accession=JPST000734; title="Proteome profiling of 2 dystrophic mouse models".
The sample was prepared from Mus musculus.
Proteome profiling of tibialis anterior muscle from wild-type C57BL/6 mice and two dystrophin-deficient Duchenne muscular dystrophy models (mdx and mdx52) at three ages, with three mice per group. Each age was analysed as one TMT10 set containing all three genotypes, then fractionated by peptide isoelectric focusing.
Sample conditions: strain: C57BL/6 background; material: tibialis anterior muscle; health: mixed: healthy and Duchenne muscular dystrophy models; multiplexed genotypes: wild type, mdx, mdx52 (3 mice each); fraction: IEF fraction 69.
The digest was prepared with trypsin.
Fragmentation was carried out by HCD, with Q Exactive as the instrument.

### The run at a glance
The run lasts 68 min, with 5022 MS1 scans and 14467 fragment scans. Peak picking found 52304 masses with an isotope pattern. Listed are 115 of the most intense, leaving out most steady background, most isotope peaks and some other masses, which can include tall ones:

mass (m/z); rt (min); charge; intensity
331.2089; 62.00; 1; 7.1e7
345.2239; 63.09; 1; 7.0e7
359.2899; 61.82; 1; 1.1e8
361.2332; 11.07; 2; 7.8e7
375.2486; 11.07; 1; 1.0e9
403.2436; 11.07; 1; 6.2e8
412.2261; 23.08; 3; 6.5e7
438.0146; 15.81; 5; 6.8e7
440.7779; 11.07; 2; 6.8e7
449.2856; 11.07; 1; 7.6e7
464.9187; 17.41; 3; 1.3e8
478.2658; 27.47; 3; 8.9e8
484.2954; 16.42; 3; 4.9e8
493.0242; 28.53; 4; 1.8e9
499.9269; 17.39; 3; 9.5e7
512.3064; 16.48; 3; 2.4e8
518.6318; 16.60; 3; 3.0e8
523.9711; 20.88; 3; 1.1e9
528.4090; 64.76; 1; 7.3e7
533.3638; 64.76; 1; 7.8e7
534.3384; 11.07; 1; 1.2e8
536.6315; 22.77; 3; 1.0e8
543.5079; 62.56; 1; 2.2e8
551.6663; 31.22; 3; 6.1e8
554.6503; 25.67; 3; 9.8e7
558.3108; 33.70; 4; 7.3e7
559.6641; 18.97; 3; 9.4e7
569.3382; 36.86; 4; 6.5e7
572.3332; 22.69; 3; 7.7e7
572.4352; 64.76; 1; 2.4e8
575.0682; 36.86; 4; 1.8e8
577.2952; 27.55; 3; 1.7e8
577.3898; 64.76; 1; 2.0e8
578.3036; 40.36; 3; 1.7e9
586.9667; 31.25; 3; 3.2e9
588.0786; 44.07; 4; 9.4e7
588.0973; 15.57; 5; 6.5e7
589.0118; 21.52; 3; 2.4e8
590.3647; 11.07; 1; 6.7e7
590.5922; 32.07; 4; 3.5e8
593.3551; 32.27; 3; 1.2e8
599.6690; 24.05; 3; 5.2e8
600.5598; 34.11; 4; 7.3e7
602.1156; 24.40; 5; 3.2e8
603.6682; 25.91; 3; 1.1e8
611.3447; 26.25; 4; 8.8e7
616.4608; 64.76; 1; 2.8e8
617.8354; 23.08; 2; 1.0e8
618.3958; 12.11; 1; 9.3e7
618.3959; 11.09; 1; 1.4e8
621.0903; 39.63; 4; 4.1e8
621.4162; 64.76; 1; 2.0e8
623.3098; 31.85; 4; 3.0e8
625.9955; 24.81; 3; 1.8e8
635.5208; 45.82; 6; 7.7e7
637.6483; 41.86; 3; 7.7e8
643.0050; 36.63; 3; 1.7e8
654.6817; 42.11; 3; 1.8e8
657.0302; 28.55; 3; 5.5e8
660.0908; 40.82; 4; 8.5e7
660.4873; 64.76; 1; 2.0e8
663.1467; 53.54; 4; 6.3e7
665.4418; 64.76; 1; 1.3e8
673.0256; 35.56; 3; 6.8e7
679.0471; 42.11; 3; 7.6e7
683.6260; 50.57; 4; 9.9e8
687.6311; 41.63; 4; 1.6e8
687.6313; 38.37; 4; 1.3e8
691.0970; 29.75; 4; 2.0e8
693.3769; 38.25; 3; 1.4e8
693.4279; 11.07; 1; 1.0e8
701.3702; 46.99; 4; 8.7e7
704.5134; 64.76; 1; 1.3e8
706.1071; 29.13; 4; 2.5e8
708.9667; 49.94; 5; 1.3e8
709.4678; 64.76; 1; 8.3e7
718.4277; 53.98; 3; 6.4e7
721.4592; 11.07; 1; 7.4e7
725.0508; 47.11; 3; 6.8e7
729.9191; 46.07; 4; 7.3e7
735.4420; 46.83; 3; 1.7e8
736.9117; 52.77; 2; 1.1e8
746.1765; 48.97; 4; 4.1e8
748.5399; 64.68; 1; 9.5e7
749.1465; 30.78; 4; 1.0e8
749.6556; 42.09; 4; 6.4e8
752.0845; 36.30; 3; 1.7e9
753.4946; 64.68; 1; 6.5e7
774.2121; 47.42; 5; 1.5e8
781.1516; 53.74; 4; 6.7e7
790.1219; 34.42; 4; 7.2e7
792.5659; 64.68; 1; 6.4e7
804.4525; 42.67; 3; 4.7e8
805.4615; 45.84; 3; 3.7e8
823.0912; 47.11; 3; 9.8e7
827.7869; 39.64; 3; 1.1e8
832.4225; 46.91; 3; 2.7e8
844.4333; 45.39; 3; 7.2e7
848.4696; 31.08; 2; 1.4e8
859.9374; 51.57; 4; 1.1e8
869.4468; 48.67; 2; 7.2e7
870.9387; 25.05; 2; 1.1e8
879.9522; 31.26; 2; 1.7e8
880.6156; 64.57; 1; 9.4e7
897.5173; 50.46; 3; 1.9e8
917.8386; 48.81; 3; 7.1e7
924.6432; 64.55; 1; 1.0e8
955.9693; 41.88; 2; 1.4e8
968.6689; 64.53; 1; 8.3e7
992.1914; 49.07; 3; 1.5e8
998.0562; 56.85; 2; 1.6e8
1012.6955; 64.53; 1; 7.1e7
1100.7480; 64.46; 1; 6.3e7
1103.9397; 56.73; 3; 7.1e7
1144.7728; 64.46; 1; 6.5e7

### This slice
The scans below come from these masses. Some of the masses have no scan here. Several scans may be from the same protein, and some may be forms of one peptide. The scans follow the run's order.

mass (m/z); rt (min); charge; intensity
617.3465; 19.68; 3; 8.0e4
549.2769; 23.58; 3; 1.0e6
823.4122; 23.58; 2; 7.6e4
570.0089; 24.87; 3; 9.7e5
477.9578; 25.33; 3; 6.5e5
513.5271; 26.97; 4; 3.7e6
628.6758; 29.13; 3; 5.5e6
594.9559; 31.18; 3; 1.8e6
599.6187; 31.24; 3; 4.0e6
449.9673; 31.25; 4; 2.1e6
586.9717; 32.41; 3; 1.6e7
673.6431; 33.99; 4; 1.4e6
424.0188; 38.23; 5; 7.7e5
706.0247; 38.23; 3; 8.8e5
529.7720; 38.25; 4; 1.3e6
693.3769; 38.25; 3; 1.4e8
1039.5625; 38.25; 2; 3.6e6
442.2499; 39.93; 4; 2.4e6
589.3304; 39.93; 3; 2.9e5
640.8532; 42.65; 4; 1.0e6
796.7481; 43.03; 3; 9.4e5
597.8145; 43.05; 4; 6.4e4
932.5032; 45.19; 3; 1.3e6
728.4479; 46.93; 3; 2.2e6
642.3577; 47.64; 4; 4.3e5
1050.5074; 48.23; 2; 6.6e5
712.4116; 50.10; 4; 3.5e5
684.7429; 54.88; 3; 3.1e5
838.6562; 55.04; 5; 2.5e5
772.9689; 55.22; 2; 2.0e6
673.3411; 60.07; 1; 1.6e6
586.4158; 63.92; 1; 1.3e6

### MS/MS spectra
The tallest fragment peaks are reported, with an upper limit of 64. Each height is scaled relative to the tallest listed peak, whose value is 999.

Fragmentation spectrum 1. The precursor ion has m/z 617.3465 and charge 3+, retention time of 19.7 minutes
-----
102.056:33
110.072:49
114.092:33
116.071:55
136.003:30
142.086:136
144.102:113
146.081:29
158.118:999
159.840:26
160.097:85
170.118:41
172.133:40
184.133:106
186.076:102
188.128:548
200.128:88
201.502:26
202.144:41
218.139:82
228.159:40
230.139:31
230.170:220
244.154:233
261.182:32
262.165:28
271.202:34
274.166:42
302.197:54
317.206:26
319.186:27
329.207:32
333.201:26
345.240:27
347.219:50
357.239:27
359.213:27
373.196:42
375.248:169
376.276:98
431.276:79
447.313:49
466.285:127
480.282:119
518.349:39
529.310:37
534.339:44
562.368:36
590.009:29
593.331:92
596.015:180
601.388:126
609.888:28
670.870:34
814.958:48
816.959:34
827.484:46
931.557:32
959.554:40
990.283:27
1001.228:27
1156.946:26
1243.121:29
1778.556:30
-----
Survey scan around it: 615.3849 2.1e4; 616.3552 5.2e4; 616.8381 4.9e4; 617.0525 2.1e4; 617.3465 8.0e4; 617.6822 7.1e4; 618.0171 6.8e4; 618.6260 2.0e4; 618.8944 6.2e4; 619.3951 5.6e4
Fragment ions: E immonium 102.056; intact tag 230.170; y4^2+ 333.201; b1 359.213; y1 376.276; y2 447.313; b4^2+ 480.282; y3 518.349; b6^2+ 593.331; precursor-CH4SO^3+ 596.015; y4-CH4SO 601.388; y6-CH4SO 827.484; a4 931.557; b4 959.554
Peptide candidates:
  [TMT6plex]-EK[TMT6plex]NEPEM[Oxidation]AAK[TMT6plex] (probable)

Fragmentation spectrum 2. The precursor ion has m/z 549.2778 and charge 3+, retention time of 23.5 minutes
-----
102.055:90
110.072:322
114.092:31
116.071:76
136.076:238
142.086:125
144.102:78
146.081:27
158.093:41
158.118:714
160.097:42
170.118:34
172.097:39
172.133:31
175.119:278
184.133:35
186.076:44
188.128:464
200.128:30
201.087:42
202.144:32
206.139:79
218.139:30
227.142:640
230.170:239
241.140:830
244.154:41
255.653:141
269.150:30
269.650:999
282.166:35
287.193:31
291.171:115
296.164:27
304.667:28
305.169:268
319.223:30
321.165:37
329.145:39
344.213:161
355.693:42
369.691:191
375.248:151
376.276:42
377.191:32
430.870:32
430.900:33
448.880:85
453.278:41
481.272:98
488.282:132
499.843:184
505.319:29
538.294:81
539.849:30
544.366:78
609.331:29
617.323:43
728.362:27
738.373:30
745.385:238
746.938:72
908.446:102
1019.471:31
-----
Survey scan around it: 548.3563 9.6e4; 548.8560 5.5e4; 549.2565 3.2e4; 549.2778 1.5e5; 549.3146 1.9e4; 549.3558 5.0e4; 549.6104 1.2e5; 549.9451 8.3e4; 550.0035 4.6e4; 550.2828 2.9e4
Fragment ions: E immonium 102.055; H immonium 110.072; Y immonium 136.076; y1-NH3 158.093; y1 175.119; internal AE 201.087; intact tag 230.170; b3^2+ 241.140; b4^2+ 269.650; b1 287.193; b5-H2O^2+ 296.164; b5^2+ 305.169; internal GAEA 329.145; b2 344.213; b6^2+ 369.691; a3 453.278; b3 481.272; y4 488.282; b4 538.294; b5 609.331; y5 617.323; y7-NH3 728.362; b6 738.373; y7 745.385; y8 908.446; y9-H2O 1019.471
Peptide candidates:
  [TMT6plex]-GGHGAEYGAEALER (secure)

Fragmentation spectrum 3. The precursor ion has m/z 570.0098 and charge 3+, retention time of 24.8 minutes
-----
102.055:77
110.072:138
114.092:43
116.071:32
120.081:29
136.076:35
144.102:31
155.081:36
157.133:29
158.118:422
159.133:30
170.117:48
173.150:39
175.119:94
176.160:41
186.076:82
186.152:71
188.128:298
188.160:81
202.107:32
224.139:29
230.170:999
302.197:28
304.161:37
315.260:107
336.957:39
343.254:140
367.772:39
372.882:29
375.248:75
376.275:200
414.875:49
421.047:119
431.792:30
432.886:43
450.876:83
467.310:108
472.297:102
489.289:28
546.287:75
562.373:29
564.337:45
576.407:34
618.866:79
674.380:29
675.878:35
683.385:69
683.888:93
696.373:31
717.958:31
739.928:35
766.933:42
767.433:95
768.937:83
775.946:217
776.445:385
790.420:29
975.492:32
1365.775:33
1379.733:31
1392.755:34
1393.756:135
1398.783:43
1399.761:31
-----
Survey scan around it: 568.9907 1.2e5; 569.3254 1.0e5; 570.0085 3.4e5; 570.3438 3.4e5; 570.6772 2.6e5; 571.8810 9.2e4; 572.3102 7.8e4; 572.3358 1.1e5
Fragment ions: E immonium 102.055; intact tag 230.170; a1 315.260; b1 343.254; y1 376.275; y3^2+ 431.792; y4^2+ 467.310; b2 472.297; precursor-NH3^3+ 564.337; y7^2+ 618.866; y8-H2O^2+ 674.380; y8^2+ 683.385; y8^2+ isotope 683.888; b7 975.492; y8 1365.775
Peptide candidates:
  [TMT6plex]-LESSEAEK[TMT6plex]K[TMT6plex] (secure)

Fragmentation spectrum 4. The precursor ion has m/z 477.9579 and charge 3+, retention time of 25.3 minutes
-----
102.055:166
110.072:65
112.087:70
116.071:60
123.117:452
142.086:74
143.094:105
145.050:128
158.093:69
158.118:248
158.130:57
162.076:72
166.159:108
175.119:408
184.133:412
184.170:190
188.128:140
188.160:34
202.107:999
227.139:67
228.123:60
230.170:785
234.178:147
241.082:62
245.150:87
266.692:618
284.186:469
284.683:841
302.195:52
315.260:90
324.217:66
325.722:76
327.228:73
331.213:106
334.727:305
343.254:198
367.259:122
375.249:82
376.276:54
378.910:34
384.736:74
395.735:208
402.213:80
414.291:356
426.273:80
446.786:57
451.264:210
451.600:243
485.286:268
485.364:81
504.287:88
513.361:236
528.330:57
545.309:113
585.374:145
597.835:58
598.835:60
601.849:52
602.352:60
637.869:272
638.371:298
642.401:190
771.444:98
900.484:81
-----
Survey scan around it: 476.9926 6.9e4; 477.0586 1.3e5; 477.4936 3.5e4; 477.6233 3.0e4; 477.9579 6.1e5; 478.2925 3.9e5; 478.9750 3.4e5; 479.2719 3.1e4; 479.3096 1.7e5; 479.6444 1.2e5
Fragment ions: E immonium 102.055; R-NH3 immonium 112.087; y1-NH3 158.093; y1 175.119; intact tag 230.170; y2^2+ 266.692; a1 315.260; y3^2+ 331.213; b1 343.254; y4^2+ 395.735; b2 414.291; a3 485.364; b3 513.361; y7^2+ 545.309; b4 642.401; b5 771.444; b6 900.484
Peptide candidates:
  [TMT6plex]-IAVEEEK[TMT6plex]R (secure)

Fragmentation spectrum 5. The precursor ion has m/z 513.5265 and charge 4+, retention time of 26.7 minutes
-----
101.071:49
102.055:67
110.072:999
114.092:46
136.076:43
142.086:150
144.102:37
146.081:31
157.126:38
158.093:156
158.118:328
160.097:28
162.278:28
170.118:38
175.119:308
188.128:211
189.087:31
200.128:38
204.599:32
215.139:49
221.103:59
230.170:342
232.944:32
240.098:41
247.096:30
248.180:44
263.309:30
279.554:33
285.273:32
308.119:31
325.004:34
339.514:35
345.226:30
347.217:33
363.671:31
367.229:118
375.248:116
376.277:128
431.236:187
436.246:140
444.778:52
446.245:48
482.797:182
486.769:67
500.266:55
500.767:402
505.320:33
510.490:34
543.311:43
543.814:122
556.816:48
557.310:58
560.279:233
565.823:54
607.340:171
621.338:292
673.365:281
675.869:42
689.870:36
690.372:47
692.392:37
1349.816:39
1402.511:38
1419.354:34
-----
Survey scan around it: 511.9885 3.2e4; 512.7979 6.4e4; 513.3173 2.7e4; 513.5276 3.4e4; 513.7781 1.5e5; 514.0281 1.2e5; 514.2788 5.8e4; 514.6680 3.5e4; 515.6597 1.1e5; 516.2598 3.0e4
Fragment ions: Q immonium 101.071; E immonium 102.055; H immonium 110.072; y1-NH3 158.093; y1 175.119; intact tag 230.170; y3 431.236; b4^2+ 436.246; b5^2+ 500.767; b6^2+ 557.310; y4 560.279; b7^2+ 621.338; y5 673.365; b8^2+ 689.870; b8^2+ isotope 690.372
Peptide candidates:
  [TMT6plex]-RK[Succinyl]QEELQHLEQQR (favoured)

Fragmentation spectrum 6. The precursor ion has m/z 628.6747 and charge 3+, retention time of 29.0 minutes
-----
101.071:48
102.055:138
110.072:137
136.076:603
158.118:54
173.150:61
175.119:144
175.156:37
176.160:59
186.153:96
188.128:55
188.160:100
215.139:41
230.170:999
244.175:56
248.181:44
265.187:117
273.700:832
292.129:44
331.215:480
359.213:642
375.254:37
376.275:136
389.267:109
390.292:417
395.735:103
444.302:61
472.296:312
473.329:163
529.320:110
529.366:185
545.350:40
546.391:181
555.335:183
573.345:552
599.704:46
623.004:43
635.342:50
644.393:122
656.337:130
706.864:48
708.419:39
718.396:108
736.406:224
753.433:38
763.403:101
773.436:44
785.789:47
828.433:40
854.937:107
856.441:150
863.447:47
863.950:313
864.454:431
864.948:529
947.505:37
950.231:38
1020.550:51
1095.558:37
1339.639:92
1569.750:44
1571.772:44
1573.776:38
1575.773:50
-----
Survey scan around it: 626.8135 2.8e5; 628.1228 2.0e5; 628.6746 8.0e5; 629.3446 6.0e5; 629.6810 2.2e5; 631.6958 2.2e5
Fragment ions: Q immonium 101.071; E immonium 102.055; Y immonium 136.076; internal LT 215.139; intact tag 230.170; y2-NH3^2+ 265.187; y2^2+ 273.700; internal YQ 292.129; y3^2+ 331.215; b1 359.213; y1 376.275; y4^2+ 395.735; a2 444.302; b2 472.296; y2-NH3 529.366; a3 545.350; y2 546.391; b3-H2O 555.335; b3 573.345; precursor-NH3^3+ 623.004; y3-NH3 644.393; y8^2+ 656.337; y9^2+ 706.864; b4-H2O 718.396; b4 736.406; y10^2+ 763.403; y4-NH3 773.436; y6 1020.550
Peptide candidates:
  [TMT6plex]-ELTYQSE[Methyl]EDR[Methyl]K[TMT6plex] (favoured)

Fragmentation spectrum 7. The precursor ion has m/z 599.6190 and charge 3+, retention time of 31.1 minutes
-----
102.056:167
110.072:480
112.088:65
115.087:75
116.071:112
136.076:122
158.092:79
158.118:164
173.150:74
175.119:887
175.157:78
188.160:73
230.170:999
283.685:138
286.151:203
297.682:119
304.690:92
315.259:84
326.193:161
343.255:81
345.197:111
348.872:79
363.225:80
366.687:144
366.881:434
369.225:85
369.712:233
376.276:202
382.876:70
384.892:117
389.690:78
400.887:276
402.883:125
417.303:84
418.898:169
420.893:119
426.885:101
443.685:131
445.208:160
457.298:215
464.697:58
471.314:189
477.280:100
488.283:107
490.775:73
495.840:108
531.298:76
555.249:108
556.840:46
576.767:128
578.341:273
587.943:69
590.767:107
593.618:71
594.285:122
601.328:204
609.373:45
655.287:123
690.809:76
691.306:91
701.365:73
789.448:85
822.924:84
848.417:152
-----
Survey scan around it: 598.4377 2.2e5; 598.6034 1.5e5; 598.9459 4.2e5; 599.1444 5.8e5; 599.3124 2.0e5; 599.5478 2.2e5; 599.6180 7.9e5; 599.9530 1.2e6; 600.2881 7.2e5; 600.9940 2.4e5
Compared with scan 2, this peptide measures about 151.02 Da heavier. Recurring here: scan 2's y1 and y4. Moved by the same mass, divided by the ion's charge: scan 2's b6^2+ to 445.208 (b7^2+ here).
Fragment ions: E immonium 102.056; H immonium 110.072; R-NH3 immonium 112.088; Y immonium 136.076; y1-NH3 158.092; y1 175.119; intact tag 230.170; y2-H2O 286.151; b4^2+ 297.682; a1 315.259; b5^2+ 326.193; b1 343.255; b7^2+ 445.208; b3 457.298; y4 488.283; b9^2+ 555.249; b10^2+ 590.767; precursor-H2O^3+ 593.618; b11^2+ 655.287; b12^2+ 690.809; b12^2+ isotope 691.306
Peptide candidates:
  [TMT6plex]-IGGHGAEYGAEALER and a calcium ion in place of two protons (+37.947 Da), position not fixed by the fragments (probable)

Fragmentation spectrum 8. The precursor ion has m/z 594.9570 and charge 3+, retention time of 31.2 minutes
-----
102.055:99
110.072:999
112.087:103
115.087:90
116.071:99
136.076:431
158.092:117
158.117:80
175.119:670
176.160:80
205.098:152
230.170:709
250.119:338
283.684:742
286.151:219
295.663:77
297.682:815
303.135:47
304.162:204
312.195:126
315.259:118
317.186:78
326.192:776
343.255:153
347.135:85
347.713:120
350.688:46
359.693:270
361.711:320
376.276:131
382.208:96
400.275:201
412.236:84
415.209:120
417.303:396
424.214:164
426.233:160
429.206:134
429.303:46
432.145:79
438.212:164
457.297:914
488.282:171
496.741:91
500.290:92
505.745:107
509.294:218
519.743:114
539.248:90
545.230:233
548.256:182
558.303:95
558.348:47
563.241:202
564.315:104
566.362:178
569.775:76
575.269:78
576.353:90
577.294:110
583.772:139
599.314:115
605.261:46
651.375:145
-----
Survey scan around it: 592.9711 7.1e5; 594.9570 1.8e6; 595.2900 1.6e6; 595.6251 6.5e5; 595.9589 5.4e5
Relative to scan 7, the neutral mass is about 13.99 Da lighter. Shared peaks include scan 7's b1, b3, b4^2+, b5^2+, y1 and y4. Shifted by that mass, divided by the ion's charge: that scan's b7^2+ to 438.212, b9^2+ to 548.256, b10^2+ to 583.772.
Fragment ions: E immonium 102.055; H immonium 110.072; R-NH3 immonium 112.087; Y immonium 136.076; y1-NH3 158.092; y1 175.119; intact tag 230.170; y2-H2O 286.151; b4^2+ 297.682; y2 304.162; a1 315.259; b5-H2O^2+ 317.186; b5^2+ 326.192; b1 343.255; b6^2+ 361.711; b2 400.275; b7-H2O^2+ 429.206; a3 429.303; b7^2+ 438.212; b3 457.297; y4 488.282; b8^2+ 519.743; b9-H2O^2+ 539.248; b9^2+ 548.256; b10^2+ 583.772; y5-H2O 599.314; b5 651.375
Peptide candidates:
  [TMT6plex]-IGGHGAEYGAEALER, carrying an aluminium ion in place of three protons (+23.958 Da) at an undetermined site (probable)

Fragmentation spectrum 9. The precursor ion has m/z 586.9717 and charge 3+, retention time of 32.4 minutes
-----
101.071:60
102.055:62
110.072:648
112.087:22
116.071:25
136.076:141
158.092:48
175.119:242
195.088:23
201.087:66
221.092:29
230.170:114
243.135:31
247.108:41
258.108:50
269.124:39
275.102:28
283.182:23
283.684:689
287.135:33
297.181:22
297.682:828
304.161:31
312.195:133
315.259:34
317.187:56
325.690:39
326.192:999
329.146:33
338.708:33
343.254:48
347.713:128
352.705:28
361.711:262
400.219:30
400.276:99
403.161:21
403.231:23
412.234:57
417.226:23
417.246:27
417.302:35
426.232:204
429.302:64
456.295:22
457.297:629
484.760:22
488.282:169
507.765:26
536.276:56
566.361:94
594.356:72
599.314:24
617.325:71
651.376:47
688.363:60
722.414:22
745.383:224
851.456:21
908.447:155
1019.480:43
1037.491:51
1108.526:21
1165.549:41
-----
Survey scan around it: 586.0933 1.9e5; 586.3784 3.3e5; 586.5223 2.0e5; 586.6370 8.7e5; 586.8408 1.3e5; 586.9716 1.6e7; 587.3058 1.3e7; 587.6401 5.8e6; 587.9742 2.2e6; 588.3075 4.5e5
Relative to scan 8, the neutral mass is about 23.96 Da lighter. Shared peaks include scan 8's b3, b4^2+, b5, b5^2+, b6^2+, y1, y2 and y4. Moved by the same mass, divided by the ion's charge: that scan's b7^2+ to 426.232, b8^2+ to 507.765, b9^2+ to 536.276.
Fragment ions: E immonium 102.055; H immonium 110.072; R-NH3 immonium 112.087; Y immonium 136.076; y1-NH3 158.092; y1 175.119; internal GH 195.088; internal AE 201.087; internal YG 221.092; intact tag 230.170; internal LE 243.135; internal GAE 258.108; y2-NH3 287.135; b4^2+ 297.682; y2 304.161; a1 315.259; b5-H2O^2+ 317.187; b5^2+ 326.192; internal GAEA 329.146; b1 343.254; b6-H2O^2+ 352.705; b6^2+ 361.711; y3-NH3 400.219; b2 400.276; b7-H2O^2+ 417.226; y3 417.246; b7^2+ 426.232; a3 429.302; b3 457.297; y4 488.282; b8^2+ 507.765; b9^2+ 536.276; a4 566.361; b4 594.356; y5-H2O 599.314; y5 617.325; b5 651.376; y6 688.363; b6 722.414; y7 745.383; b7 851.456; y8 908.447; y9-H2O 1019.480; y9 1037.491; y10 1108.526; y11 1165.549
Peptide candidates:
  [TMT6plex]-IGGHGAEYGAEALER (secure)

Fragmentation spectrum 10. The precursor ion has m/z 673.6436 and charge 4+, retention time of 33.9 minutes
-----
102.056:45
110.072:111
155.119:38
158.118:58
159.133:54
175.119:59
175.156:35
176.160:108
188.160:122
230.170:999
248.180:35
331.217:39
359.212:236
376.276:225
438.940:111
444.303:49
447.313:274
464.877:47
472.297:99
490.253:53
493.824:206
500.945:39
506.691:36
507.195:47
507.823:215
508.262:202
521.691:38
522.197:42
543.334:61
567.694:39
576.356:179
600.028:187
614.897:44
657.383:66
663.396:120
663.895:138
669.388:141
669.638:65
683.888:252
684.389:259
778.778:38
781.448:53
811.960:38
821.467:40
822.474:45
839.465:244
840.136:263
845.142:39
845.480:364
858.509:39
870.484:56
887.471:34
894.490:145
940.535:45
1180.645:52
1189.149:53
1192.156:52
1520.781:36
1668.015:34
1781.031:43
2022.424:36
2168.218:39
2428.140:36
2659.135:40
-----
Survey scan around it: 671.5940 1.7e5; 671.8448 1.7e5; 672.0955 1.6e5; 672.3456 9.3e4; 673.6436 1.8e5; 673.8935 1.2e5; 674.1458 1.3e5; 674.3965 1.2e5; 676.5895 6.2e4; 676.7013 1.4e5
Fragment ions: E immonium 102.056; intact tag 230.170; a1 331.217; b1 359.212; y1 376.276; a2 444.303; y2 447.313; b2 472.297; b5^2+ 507.823; b3 543.334; y3 576.356; b10^3+ 600.028; b4 657.383; b8^2+ 663.396; b8^2+ isotope 663.895; precursor-NH3^4+ 669.388; precursor-NH3^4+ isotope 669.638; y8^2+ 683.888; y8^2+ isotope 684.389; y11^2+ 839.465; y6 894.490; b10-NH3 1781.031
Peptide candidates:
  [TMT6plex]-EIANK[TMT6plex]PVDK[TMT6plex]DNGFEAK[TMT6plex] (secure)

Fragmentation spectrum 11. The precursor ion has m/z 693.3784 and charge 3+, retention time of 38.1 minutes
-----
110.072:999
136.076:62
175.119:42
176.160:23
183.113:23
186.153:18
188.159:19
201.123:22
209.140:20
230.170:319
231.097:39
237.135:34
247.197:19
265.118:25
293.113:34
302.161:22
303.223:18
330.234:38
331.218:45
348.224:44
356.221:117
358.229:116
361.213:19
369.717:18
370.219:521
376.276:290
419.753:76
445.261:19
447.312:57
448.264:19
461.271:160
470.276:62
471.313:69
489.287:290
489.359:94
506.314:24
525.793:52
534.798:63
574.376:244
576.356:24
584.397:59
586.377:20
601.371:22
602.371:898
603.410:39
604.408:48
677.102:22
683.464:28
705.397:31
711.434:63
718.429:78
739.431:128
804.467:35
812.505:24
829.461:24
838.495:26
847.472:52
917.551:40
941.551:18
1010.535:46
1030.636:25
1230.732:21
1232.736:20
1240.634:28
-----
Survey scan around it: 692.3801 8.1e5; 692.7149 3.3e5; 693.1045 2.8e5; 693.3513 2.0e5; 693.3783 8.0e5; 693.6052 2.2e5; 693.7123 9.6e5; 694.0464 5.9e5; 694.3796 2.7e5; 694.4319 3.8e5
Fragment ions: H immonium 110.072; Y immonium 136.076; internal VT-H2O 183.113; internal VT 201.123; internal HV-CO 209.140; intact tag 230.170; internal TE 231.097; internal HV 237.135; internal EY-CO 265.118; internal EY 293.113; a1 303.223; b1 331.218; b5-H2O^2+ 361.213; b5^2+ 370.219; y1 376.276; b6^2+ 419.753; b7-H2O^2+ 461.271; b7^2+ 470.276; b3 489.287; y2 489.359; b8-H2O^2+ 525.793; b8^2+ 534.798; a4 574.376; y3-NH3 586.377; b4 602.371; a5 711.434; y4 718.429; b5 739.431; y5-H2O 829.461; b6 838.495; y5 847.472; y6 1010.535; y8 1240.634
Peptide candidates:
  [TMT6plex]-TTGLHVTEYEDNLK[TMT6plex] (secure)

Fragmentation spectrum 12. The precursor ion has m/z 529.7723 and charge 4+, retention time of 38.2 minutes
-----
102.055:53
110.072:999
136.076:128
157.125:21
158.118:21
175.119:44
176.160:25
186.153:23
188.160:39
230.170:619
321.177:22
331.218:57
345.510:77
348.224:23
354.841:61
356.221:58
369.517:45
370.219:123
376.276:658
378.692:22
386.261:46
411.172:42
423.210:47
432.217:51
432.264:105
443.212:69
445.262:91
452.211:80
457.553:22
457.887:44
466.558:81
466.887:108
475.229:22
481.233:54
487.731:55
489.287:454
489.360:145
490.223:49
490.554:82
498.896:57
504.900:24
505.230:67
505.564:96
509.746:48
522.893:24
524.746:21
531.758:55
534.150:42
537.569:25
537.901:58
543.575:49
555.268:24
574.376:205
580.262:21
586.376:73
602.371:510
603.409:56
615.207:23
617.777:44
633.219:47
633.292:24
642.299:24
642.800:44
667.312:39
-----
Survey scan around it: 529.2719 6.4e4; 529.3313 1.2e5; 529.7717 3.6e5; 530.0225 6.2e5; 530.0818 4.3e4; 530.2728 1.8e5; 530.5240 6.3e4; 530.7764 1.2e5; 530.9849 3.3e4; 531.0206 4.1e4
Against scan 11, this peptide measures about 37.95 Da heavier. Recurring here: scan 11's b1, b3, b4, b5^2+, y1 and y2.
Fragment ions: E immonium 102.055; H immonium 110.072; Y immonium 136.076; intact tag 230.170; b1 331.218; b5^2+ 370.219; y1 376.276; y4^2+ 378.692; b2 432.264; y5^2+ 443.212; b3 489.287; y2 489.360; y6^2+ 524.746; a4 574.376; y7-H2O^2+ 580.262; y3-NH3 586.376; b4 602.371
Peptide candidates:
  [TMT6plex]-TTGLHVTEYEDNLK[TMT6plex] with a calcium ion in place of two protons (+37.947 Da); the site is not settled (probable)

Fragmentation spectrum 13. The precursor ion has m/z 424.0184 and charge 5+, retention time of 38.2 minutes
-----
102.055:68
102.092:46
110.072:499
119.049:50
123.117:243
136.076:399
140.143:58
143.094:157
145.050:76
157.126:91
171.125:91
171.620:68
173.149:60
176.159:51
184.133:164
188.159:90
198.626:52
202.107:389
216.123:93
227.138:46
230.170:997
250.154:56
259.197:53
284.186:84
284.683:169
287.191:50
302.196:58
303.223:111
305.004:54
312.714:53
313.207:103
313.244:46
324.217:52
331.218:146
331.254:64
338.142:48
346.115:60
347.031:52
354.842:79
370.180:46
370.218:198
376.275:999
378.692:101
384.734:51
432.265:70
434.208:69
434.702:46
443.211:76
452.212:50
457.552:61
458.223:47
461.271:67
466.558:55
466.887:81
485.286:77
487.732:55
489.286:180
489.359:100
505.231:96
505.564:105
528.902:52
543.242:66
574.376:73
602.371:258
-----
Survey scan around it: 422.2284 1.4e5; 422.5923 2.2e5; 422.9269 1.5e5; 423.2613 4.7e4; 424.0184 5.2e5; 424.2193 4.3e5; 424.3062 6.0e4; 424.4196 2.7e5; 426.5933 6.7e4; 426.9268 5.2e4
Same neutral mass as scan 12, at another charge and at about the same time. Shared peaks include scan 12's b2, b3, b4, b5^2+, y1, y2, y4^2+ and y5^2+.
Fragment ions: E immonium 102.055; H immonium 110.072; Y immonium 136.076; intact tag 230.170; a1 303.223; b1 331.218; y4-NH3^2+ 370.180; b5^2+ 370.218; y1 376.275; y4^2+ 378.692; b2 432.265; y5-H2O^2+ 434.208; y5-NH3^2+ 434.702; y5^2+ 443.211; b7-H2O^2+ 461.271; b3 489.286; y2 489.359; a4 574.376; b4 602.371
Peptide candidates:
  [TMT6plex]-TTGLHVTEYEDNLK[TMT6plex] with a calcium ion in place of two protons (+37.947 Da) (unlocalised) (probable)

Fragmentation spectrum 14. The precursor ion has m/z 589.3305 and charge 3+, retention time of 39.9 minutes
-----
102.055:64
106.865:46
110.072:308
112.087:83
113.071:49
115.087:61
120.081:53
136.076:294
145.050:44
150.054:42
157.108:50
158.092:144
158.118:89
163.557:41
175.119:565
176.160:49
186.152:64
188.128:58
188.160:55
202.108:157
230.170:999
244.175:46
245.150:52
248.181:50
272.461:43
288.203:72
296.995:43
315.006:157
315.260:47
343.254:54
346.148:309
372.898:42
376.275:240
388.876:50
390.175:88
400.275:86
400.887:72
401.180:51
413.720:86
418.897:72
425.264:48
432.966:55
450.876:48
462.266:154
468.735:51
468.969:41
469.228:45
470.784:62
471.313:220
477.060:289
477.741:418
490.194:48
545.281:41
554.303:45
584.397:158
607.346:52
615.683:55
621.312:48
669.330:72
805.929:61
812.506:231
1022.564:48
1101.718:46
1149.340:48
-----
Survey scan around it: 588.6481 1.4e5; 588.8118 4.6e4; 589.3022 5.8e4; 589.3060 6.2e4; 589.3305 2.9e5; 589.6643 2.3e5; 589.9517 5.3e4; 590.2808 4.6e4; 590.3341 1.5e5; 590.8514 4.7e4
Fragment ions: E immonium 102.055; H immonium 110.072; R-NH3 immonium 112.087; y1-H2O 157.108; y1-NH3 158.092; y1 175.119; intact tag 230.170; y2 288.203; a1 315.260; b1 343.254; b2 400.275; internal DER 401.180; y3 425.264; y7-H2O^2+ 468.735; y7-NH3^2+ 469.228; b3 471.313; y7^2+ 477.741; y4 554.303; b4 584.397; y5 669.330; b6 812.506
Peptide candidates:
  [TMT6plex]-LGALLDERDEHLR (secure)

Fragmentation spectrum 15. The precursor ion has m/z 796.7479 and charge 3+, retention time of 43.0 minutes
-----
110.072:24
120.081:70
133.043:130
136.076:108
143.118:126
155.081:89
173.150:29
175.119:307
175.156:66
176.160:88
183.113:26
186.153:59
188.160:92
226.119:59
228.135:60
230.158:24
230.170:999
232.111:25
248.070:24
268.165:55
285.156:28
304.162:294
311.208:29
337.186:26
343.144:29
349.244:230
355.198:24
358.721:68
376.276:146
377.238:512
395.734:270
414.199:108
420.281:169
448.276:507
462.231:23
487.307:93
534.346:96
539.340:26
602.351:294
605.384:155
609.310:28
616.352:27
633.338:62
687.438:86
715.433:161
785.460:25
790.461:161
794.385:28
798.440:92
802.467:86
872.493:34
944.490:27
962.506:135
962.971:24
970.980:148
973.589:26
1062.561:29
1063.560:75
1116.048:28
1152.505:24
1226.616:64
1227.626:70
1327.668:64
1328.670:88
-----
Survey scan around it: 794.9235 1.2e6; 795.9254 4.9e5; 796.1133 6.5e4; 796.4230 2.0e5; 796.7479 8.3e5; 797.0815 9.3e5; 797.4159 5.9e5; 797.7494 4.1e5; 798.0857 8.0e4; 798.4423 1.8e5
Fragment ions: F immonium 120.081; C(cam) immonium 133.043; Y immonium 136.076; internal PG 155.081; y1 175.119; internal APG 226.119; intact tag 230.170; internal SC[Carbamidomethyl] 248.070; internal PGL 268.165; y2 304.162; a1 349.244; internal PGLS 355.198; b1 377.238; y4^2+ 395.734; a2 420.281; b2 448.276; internal K[TMT6plex]E 487.307; b4 602.351; internal K[TMT6plex]EE 616.352; a5 687.438; b5 715.433; y4 790.461; b6 802.467; b7-H2O 944.490; y15^2+ 970.980; y7 1063.560; y8 1226.616; y8 isotope 1227.626; y9 1327.668; y9 isotope 1328.670
Peptide candidates:
  [TMT6plex]-FAPGLSC[Carbamidomethyl]VTYTGDK[TMT6plex]EER (secure)

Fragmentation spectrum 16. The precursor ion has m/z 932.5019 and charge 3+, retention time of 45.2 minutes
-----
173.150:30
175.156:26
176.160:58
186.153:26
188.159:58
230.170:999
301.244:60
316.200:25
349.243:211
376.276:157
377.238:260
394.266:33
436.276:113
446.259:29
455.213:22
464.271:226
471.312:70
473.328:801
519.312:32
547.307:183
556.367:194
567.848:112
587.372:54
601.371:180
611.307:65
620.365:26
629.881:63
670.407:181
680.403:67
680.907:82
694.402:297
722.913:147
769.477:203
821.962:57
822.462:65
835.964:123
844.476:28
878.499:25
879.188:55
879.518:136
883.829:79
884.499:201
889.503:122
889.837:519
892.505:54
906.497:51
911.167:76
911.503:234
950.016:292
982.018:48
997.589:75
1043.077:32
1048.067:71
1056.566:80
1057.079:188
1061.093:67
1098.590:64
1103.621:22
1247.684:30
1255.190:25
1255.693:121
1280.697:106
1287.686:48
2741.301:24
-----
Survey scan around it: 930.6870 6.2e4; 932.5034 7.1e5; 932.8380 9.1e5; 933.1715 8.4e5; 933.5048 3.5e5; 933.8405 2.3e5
Fragment ions: intact tag 230.170; a1 349.243; y1 376.276; b1 377.238; a2 436.276; b2-H2O 446.259; internal PELD 455.213; b2 464.271; y2 473.328; b3-CH4SO 547.307; y3-CH4SO 556.367; b3 611.307; y3 620.365; y4-CH4SO 670.407; y5-CH4SO 769.477; b6-CH4SO 844.476; precursor-CH4SO^3+ 911.167; precursor-CH4SO^3+ isotope 911.503; b14^2+ 982.018; y7-CH4SO 997.589; y9 1287.686
Peptide candidates:
  [TMT6plex]-FSM[Oxidation]PSLK[TMT6plex]GEGPELDVNM[Oxidation]PK[TMT6plex] (probable)

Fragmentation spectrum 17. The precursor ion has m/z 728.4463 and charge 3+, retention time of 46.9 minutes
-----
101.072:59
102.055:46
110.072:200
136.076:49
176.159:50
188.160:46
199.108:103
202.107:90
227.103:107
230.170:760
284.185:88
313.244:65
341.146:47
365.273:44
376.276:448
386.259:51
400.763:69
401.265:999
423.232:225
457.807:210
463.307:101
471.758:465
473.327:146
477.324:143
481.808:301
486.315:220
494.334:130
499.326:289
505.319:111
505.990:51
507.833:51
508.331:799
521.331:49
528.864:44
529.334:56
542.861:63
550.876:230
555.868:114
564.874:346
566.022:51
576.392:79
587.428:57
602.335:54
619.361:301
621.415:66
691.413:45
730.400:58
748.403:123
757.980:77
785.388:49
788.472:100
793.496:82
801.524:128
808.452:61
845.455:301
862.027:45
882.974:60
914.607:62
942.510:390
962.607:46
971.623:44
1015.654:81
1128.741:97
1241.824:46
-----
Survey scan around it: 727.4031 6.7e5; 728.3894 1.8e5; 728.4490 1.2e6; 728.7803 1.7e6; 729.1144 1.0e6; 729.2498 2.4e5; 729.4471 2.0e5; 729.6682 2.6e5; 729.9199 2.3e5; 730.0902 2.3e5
Fragment ions: E immonium 102.055; internal PE-CO 199.108; internal PE 227.103; intact tag 230.170; internal PEN 341.146; y1 376.276; b3^2+ 401.265; y5^2+ 423.232; b4^2+ 457.807; y6^2+ 471.758; b5-H2O^2+ 499.326; y2 505.319; b5^2+ 508.331; b6-H2O^2+ 555.868; b6^2+ 564.874; b1 587.428; y3-NH3 602.335; y3 619.361; b7^2+ 621.415; y4-H2O 730.400; y4 748.403; b3 801.524; y5 845.455; b4 914.607; y6 942.510; b5 1015.654; b6 1128.741; b7 1241.824
Peptide candidates:
  [TMT6plex]-K[TMT6plex]VDITLLPPENEK[TMT6plex] (secure)

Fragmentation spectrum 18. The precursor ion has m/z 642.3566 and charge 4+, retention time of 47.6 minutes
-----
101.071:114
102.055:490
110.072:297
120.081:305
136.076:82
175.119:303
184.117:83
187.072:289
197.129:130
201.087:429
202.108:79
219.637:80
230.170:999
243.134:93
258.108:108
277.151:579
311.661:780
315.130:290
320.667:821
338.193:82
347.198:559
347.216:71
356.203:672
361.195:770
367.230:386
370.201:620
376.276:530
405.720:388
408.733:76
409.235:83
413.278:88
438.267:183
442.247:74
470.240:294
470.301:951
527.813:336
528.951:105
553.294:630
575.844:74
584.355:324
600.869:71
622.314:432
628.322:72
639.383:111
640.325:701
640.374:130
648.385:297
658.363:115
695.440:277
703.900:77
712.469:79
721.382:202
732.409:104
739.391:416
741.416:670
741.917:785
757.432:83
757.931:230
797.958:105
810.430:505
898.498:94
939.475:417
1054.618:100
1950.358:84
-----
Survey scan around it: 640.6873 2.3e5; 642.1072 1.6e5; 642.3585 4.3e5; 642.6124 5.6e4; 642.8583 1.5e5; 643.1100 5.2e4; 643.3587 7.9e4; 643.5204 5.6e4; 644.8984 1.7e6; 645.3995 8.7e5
Fragment ions: Q immonium 101.071; E immonium 102.055; H immonium 110.072; b1^2+ 184.117; b2^2+ 219.637; intact tag 230.170; b3^2+ 277.151; b4-H2O^2+ 311.661; b4^2+ 320.667; b1 367.230; y1 376.276; b2 438.267; b3 553.294; b4-H2O 622.314; b4 640.325
Peptide candidates:
  [TMT6plex]-HADSAAELAEQIDNLQRVK[TMT6plex] (uncertain)

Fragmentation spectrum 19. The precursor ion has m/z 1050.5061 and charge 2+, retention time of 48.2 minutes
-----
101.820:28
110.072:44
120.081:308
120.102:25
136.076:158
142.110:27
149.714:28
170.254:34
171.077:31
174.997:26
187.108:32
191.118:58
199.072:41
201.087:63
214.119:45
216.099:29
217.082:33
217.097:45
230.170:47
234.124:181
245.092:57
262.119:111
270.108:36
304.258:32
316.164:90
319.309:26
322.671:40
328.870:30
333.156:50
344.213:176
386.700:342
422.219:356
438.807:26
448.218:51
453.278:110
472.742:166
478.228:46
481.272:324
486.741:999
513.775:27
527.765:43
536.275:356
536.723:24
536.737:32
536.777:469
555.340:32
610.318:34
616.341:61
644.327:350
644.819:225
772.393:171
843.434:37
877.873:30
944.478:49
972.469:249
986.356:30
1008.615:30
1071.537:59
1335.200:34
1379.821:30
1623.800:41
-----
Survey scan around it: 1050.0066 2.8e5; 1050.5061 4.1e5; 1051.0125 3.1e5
Fragment ions: H immonium 110.072; F immonium 120.081; Y immonium 136.076; y2-H2O 217.082; intact tag 230.170; internal NFA 333.156; b1 344.213; internal FSVN 448.218; a2 453.278; b2 481.272; a3 616.341; b3 644.327; b9-NH3^2+ 644.819; b4 772.393; b5 843.434; a6 944.478; b6 972.469; b7 1071.537
Peptide candidates:
  [TMT6plex]-NHYQAEVFSVNFAESE (favoured)

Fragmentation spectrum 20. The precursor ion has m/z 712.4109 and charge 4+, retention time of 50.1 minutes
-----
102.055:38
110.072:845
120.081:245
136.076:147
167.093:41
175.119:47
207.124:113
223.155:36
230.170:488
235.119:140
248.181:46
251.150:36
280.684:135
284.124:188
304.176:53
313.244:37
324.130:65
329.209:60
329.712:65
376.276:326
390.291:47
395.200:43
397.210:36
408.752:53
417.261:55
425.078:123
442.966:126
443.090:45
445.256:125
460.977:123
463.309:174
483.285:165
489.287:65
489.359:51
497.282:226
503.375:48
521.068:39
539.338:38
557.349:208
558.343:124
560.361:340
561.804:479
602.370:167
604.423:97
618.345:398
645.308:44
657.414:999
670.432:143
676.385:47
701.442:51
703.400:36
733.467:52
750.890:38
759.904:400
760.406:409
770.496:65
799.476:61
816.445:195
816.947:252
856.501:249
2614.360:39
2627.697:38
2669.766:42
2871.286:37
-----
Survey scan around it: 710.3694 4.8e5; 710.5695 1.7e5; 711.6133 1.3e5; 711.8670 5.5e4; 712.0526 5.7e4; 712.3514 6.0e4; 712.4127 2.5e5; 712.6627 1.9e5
Fragment ions: E immonium 102.055; H immonium 110.072; internal PH-CO 207.124; y2-H2O^2+ 223.155; intact tag 230.170; internal PH 235.119; internal HL 251.150; y3^2+ 280.684; internal PAD 284.124; internal EGH 324.130; y4^2+ 329.209; y4^2+ isotope 329.712; y1 376.276; internal LPAD 397.210; internal LPPH 445.256; y2 463.309; b6^2+ 497.282; b2-H2O 539.338; b2 557.349; internal PPHLI 558.343; y3 560.361; b7^2+ 561.804; b8^2+ 618.345; y4 657.414; b3 670.432; b11^2+ 759.904; b11^2+ isotope 760.406; y5 770.496; b4 799.476; b12^2+ 816.445; b12^2+ isotope 816.947; b5 856.501
Peptide candidates:
  [TMT6plex]-VK[Succinyl]LEGHELPADLPPHLIPPSK[TMT6plex] at M+1 (probable)

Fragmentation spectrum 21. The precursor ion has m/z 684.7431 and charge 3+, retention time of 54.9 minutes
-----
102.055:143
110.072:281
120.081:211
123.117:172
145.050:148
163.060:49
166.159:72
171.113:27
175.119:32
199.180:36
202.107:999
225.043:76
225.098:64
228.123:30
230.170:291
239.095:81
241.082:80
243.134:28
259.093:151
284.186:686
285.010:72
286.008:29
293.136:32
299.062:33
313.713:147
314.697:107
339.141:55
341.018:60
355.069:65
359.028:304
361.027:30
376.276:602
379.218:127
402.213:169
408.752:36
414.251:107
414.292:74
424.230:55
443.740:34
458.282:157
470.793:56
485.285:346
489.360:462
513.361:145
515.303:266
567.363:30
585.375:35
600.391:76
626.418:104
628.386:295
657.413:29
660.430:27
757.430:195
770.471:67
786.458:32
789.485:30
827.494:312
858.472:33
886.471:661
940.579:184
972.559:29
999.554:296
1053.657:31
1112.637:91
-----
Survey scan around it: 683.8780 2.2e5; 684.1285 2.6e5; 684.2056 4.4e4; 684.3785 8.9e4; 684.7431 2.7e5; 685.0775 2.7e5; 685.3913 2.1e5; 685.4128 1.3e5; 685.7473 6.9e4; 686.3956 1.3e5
Fragment ions: E immonium 102.055; H immonium 110.072; internal GL 171.113; internal SH 225.098; intact tag 230.170; internal EE-H2O 241.082; internal LE 243.134; internal EE 259.093; y3^2+ 313.713; b3^2+ 314.697; internal GGSH 339.141; y1 376.276; b4^2+ 379.218; y6^2+ 414.251; b5^2+ 443.740; b1 458.282; y7^2+ 470.793; y2 489.360; b2 515.303; a3 600.391; y3 626.418; b3 628.386; b4 757.430; y5 770.471; y6 827.494; a5 858.472; b5 886.471; y7 940.579; b6 999.554; y8 1053.657; b7 1112.637
Peptide candidates:
  [TMT6plex]-K[Succinyl]GLEELLIGGSHLK[TMT6plex] (probable)

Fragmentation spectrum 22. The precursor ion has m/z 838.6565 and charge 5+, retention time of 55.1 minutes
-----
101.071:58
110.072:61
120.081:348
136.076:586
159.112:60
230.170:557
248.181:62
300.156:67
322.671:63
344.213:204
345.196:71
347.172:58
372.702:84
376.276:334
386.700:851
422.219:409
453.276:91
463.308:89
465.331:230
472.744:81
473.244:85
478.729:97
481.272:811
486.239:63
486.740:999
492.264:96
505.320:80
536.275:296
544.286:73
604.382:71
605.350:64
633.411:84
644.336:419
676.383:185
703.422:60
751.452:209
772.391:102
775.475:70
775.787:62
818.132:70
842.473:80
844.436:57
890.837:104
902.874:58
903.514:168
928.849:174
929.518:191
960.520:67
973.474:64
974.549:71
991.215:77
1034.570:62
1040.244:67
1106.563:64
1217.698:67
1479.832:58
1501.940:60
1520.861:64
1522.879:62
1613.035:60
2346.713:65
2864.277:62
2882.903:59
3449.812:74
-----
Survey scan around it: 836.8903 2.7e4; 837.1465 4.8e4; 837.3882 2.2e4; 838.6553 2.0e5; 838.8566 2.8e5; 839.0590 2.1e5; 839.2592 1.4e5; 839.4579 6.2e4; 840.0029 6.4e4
Fragment ions: Q immonium 101.071; H immonium 110.072; F immonium 120.081; Y immonium 136.076; intact tag 230.170; internal AEV 300.156; b3^2+ 322.671; b1 344.213; y1 376.276; b4^2+ 386.700; b5^2+ 422.219; a2 453.276; b2 481.272; b6^2+ 486.740; y2 505.320; b7^2+ 536.275; y3 604.382; b3 644.336; y4 751.452; b4 772.391; y9^2+ 775.475; y15^3+ 818.132; y17^3+ 890.837; y18^3+ 928.849; y15-H2O^2+ 1217.698
Peptide candidates:
  [TMT6plex]-NHYQAEVFSVNFAESEEAK[TMT6plex]K[TMT6plex]VINDFVEK[TMT6plex] at M+1 (probable)

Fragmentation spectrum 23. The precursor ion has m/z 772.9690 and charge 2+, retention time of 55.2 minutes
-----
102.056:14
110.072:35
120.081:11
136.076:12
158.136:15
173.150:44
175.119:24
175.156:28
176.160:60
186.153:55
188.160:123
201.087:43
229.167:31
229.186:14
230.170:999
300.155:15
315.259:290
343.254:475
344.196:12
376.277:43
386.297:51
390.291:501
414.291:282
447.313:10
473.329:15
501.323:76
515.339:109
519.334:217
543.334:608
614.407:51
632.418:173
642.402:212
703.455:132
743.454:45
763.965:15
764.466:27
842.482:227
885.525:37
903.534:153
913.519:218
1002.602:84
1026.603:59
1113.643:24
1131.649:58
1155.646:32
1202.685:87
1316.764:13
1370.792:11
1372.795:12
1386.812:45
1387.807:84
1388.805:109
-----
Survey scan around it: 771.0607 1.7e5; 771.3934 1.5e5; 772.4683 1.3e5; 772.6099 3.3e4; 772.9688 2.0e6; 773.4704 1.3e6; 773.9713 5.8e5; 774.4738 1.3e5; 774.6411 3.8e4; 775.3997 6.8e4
Fragment ions: E immonium 102.056; internal AE 201.087; intact tag 230.170; internal AEV 300.155; a1 315.259; b1 343.254; y1 376.277; a2 386.297; b2 414.291; y2-H2O 501.323; a3 515.339; y2 519.334; b3 543.334; y3-H2O 614.407; y3 632.418; b4 642.402; y4 703.455; precursor-H2O^2+ 763.965; precursor-H2O^2+ isotope 764.466; b6 842.482; y6-H2O 885.525; y6 903.534; b7 913.519; y7 1002.602; b8 1026.603; y8-H2O 1113.643; y8 1131.649; y9 1202.685
Peptide candidates:
  [TMT6plex]-LAEVEAALE[Methyl]K[TMT6plex] (probable)

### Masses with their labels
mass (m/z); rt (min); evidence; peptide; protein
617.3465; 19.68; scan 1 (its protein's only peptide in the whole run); [TMT6plex]-EK[TMT6plex]NEPEM[Oxidation]AAK[TMT6plex]; Lrpap1 (rests on one peptide)
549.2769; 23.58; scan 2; [TMT6plex]-GGHGAEYGAEALER; Hba (or a close relative)
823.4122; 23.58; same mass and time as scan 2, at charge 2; [TMT6plex]-GGHGAEYGAEALER; Hba (or a close relative)
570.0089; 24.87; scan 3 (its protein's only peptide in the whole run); [TMT6plex]-LESSEAEK[TMT6plex]K[TMT6plex]; Rai14 (rests on one peptide)
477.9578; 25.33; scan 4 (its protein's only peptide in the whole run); [TMT6plex]-IAVEEEK[TMT6plex]R; Fsaf1 (rests on one peptide)
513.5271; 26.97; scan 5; [TMT6plex]-RK[Succinyl]QEELQHLEQQR (uncertain); Plec, if the peptide is right
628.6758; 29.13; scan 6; [TMT6plex]-ELTYQSE[Methyl]EDR[Methyl]K[TMT6plex] (uncertain); Myh3, if the peptide is right
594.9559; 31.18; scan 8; [TMT6plex]-IGGHGAEYGAEALER, carrying an aluminium ion in place of three protons (+23.958 Da) at an undetermined site; Hba (or a close relative)
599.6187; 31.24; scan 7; [TMT6plex]-IGGHGAEYGAEALER, carrying a calcium ion in place of two protons (+37.947 Da) at an undetermined site; Hba (or a close relative)
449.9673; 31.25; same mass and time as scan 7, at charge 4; [TMT6plex]-IGGHGAEYGAEALER with a calcium ion in place of two protons (+37.947 Da) (unlocalised); Hba (or a close relative)
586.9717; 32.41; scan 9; [TMT6plex]-IGGHGAEYGAEALER; Hba (or a close relative)
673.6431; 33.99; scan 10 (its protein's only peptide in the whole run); [TMT6plex]-EIANK[TMT6plex]PVDK[TMT6plex]DNGFEAK[TMT6plex]; Prune2 (rests on one peptide)
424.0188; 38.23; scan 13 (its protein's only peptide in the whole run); [TMT6plex]-TTGLHVTEYEDNLK[TMT6plex] with a calcium ion in place of two protons (+37.947 Da); the site is not settled; Etfdh (rests on one peptide)
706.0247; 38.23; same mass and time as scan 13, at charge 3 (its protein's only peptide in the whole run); [TMT6plex]-TTGLHVTEYEDNLK[TMT6plex] plus a calcium ion in place of two protons (+37.947 Da), site not determined; Etfdh (rests on one peptide)
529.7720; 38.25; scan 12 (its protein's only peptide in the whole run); [TMT6plex]-TTGLHVTEYEDNLK[TMT6plex] with a calcium ion in place of two protons (+37.947 Da) (unlocalised); Etfdh (rests on one peptide)
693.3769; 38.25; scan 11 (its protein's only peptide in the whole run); [TMT6plex]-TTGLHVTEYEDNLK[TMT6plex]; Etfdh (rests on one peptide)
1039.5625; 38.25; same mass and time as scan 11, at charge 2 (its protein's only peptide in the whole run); [TMT6plex]-TTGLHVTEYEDNLK[TMT6plex]; Etfdh (rests on one peptide)
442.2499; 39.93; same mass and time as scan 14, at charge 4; [TMT6plex]-LGALLDERDEHLR; Golga4
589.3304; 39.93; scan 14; [TMT6plex]-LGALLDERDEHLR; Golga4
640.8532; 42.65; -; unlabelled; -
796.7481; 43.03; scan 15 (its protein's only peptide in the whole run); [TMT6plex]-FAPGLSC[Carbamidomethyl]VTYTGDK[TMT6plex]EER; Chd1l (rests on one peptide)
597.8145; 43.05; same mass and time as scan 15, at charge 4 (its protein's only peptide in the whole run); [TMT6plex]-FAPGLSC[Carbamidomethyl]VTYTGDK[TMT6plex]EER; Chd1l (rests on one peptide)
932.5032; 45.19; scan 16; [TMT6plex]-FSM[Oxidation]PSLK[TMT6plex]GEGPELDVNM[Oxidation]PK[TMT6plex]; Ahnak
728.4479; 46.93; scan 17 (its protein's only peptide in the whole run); [TMT6plex]-K[TMT6plex]VDITLLPPENEK[TMT6plex]; Map4 (rests on one peptide)
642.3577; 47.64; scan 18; [TMT6plex]-HADSAAELAEQIDNLQRVK[TMT6plex] (only a guess); Myh3, if the peptide is right
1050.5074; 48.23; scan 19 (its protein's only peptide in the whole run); [TMT6plex]-NHYQAEVFSVNFAESE (uncertain); Serpina1e (or a close relative), if the peptide is right (rests on one peptide)
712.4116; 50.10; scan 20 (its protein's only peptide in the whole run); [TMT6plex]-VK[Succinyl]LEGHELPADLPPHLIPPSK[TMT6plex] at M+1; Ehd1 (rests on one peptide)
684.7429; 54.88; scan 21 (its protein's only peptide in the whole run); [TMT6plex]-K[Succinyl]GLEELLIGGSHLK[TMT6plex]; Col6a1 (rests on one peptide)
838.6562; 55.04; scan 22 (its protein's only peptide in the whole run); [TMT6plex]-NHYQAEVFSVNFAESEEAK[TMT6plex]K[TMT6plex]VINDFVEK[TMT6plex] at M+1; Serpina1e (or a close relative) (rests on one peptide)
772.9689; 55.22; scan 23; [TMT6plex]-LAEVEAALE[Methyl]K[TMT6plex]; Plec
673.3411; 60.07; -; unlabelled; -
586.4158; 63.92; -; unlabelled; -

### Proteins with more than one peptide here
- Scans 2, 7, 8 and 9: 2 peptides of Hemoglobin subunit alpha (Hba, P01942). These scans cover residues 18-32 of its 142 residues.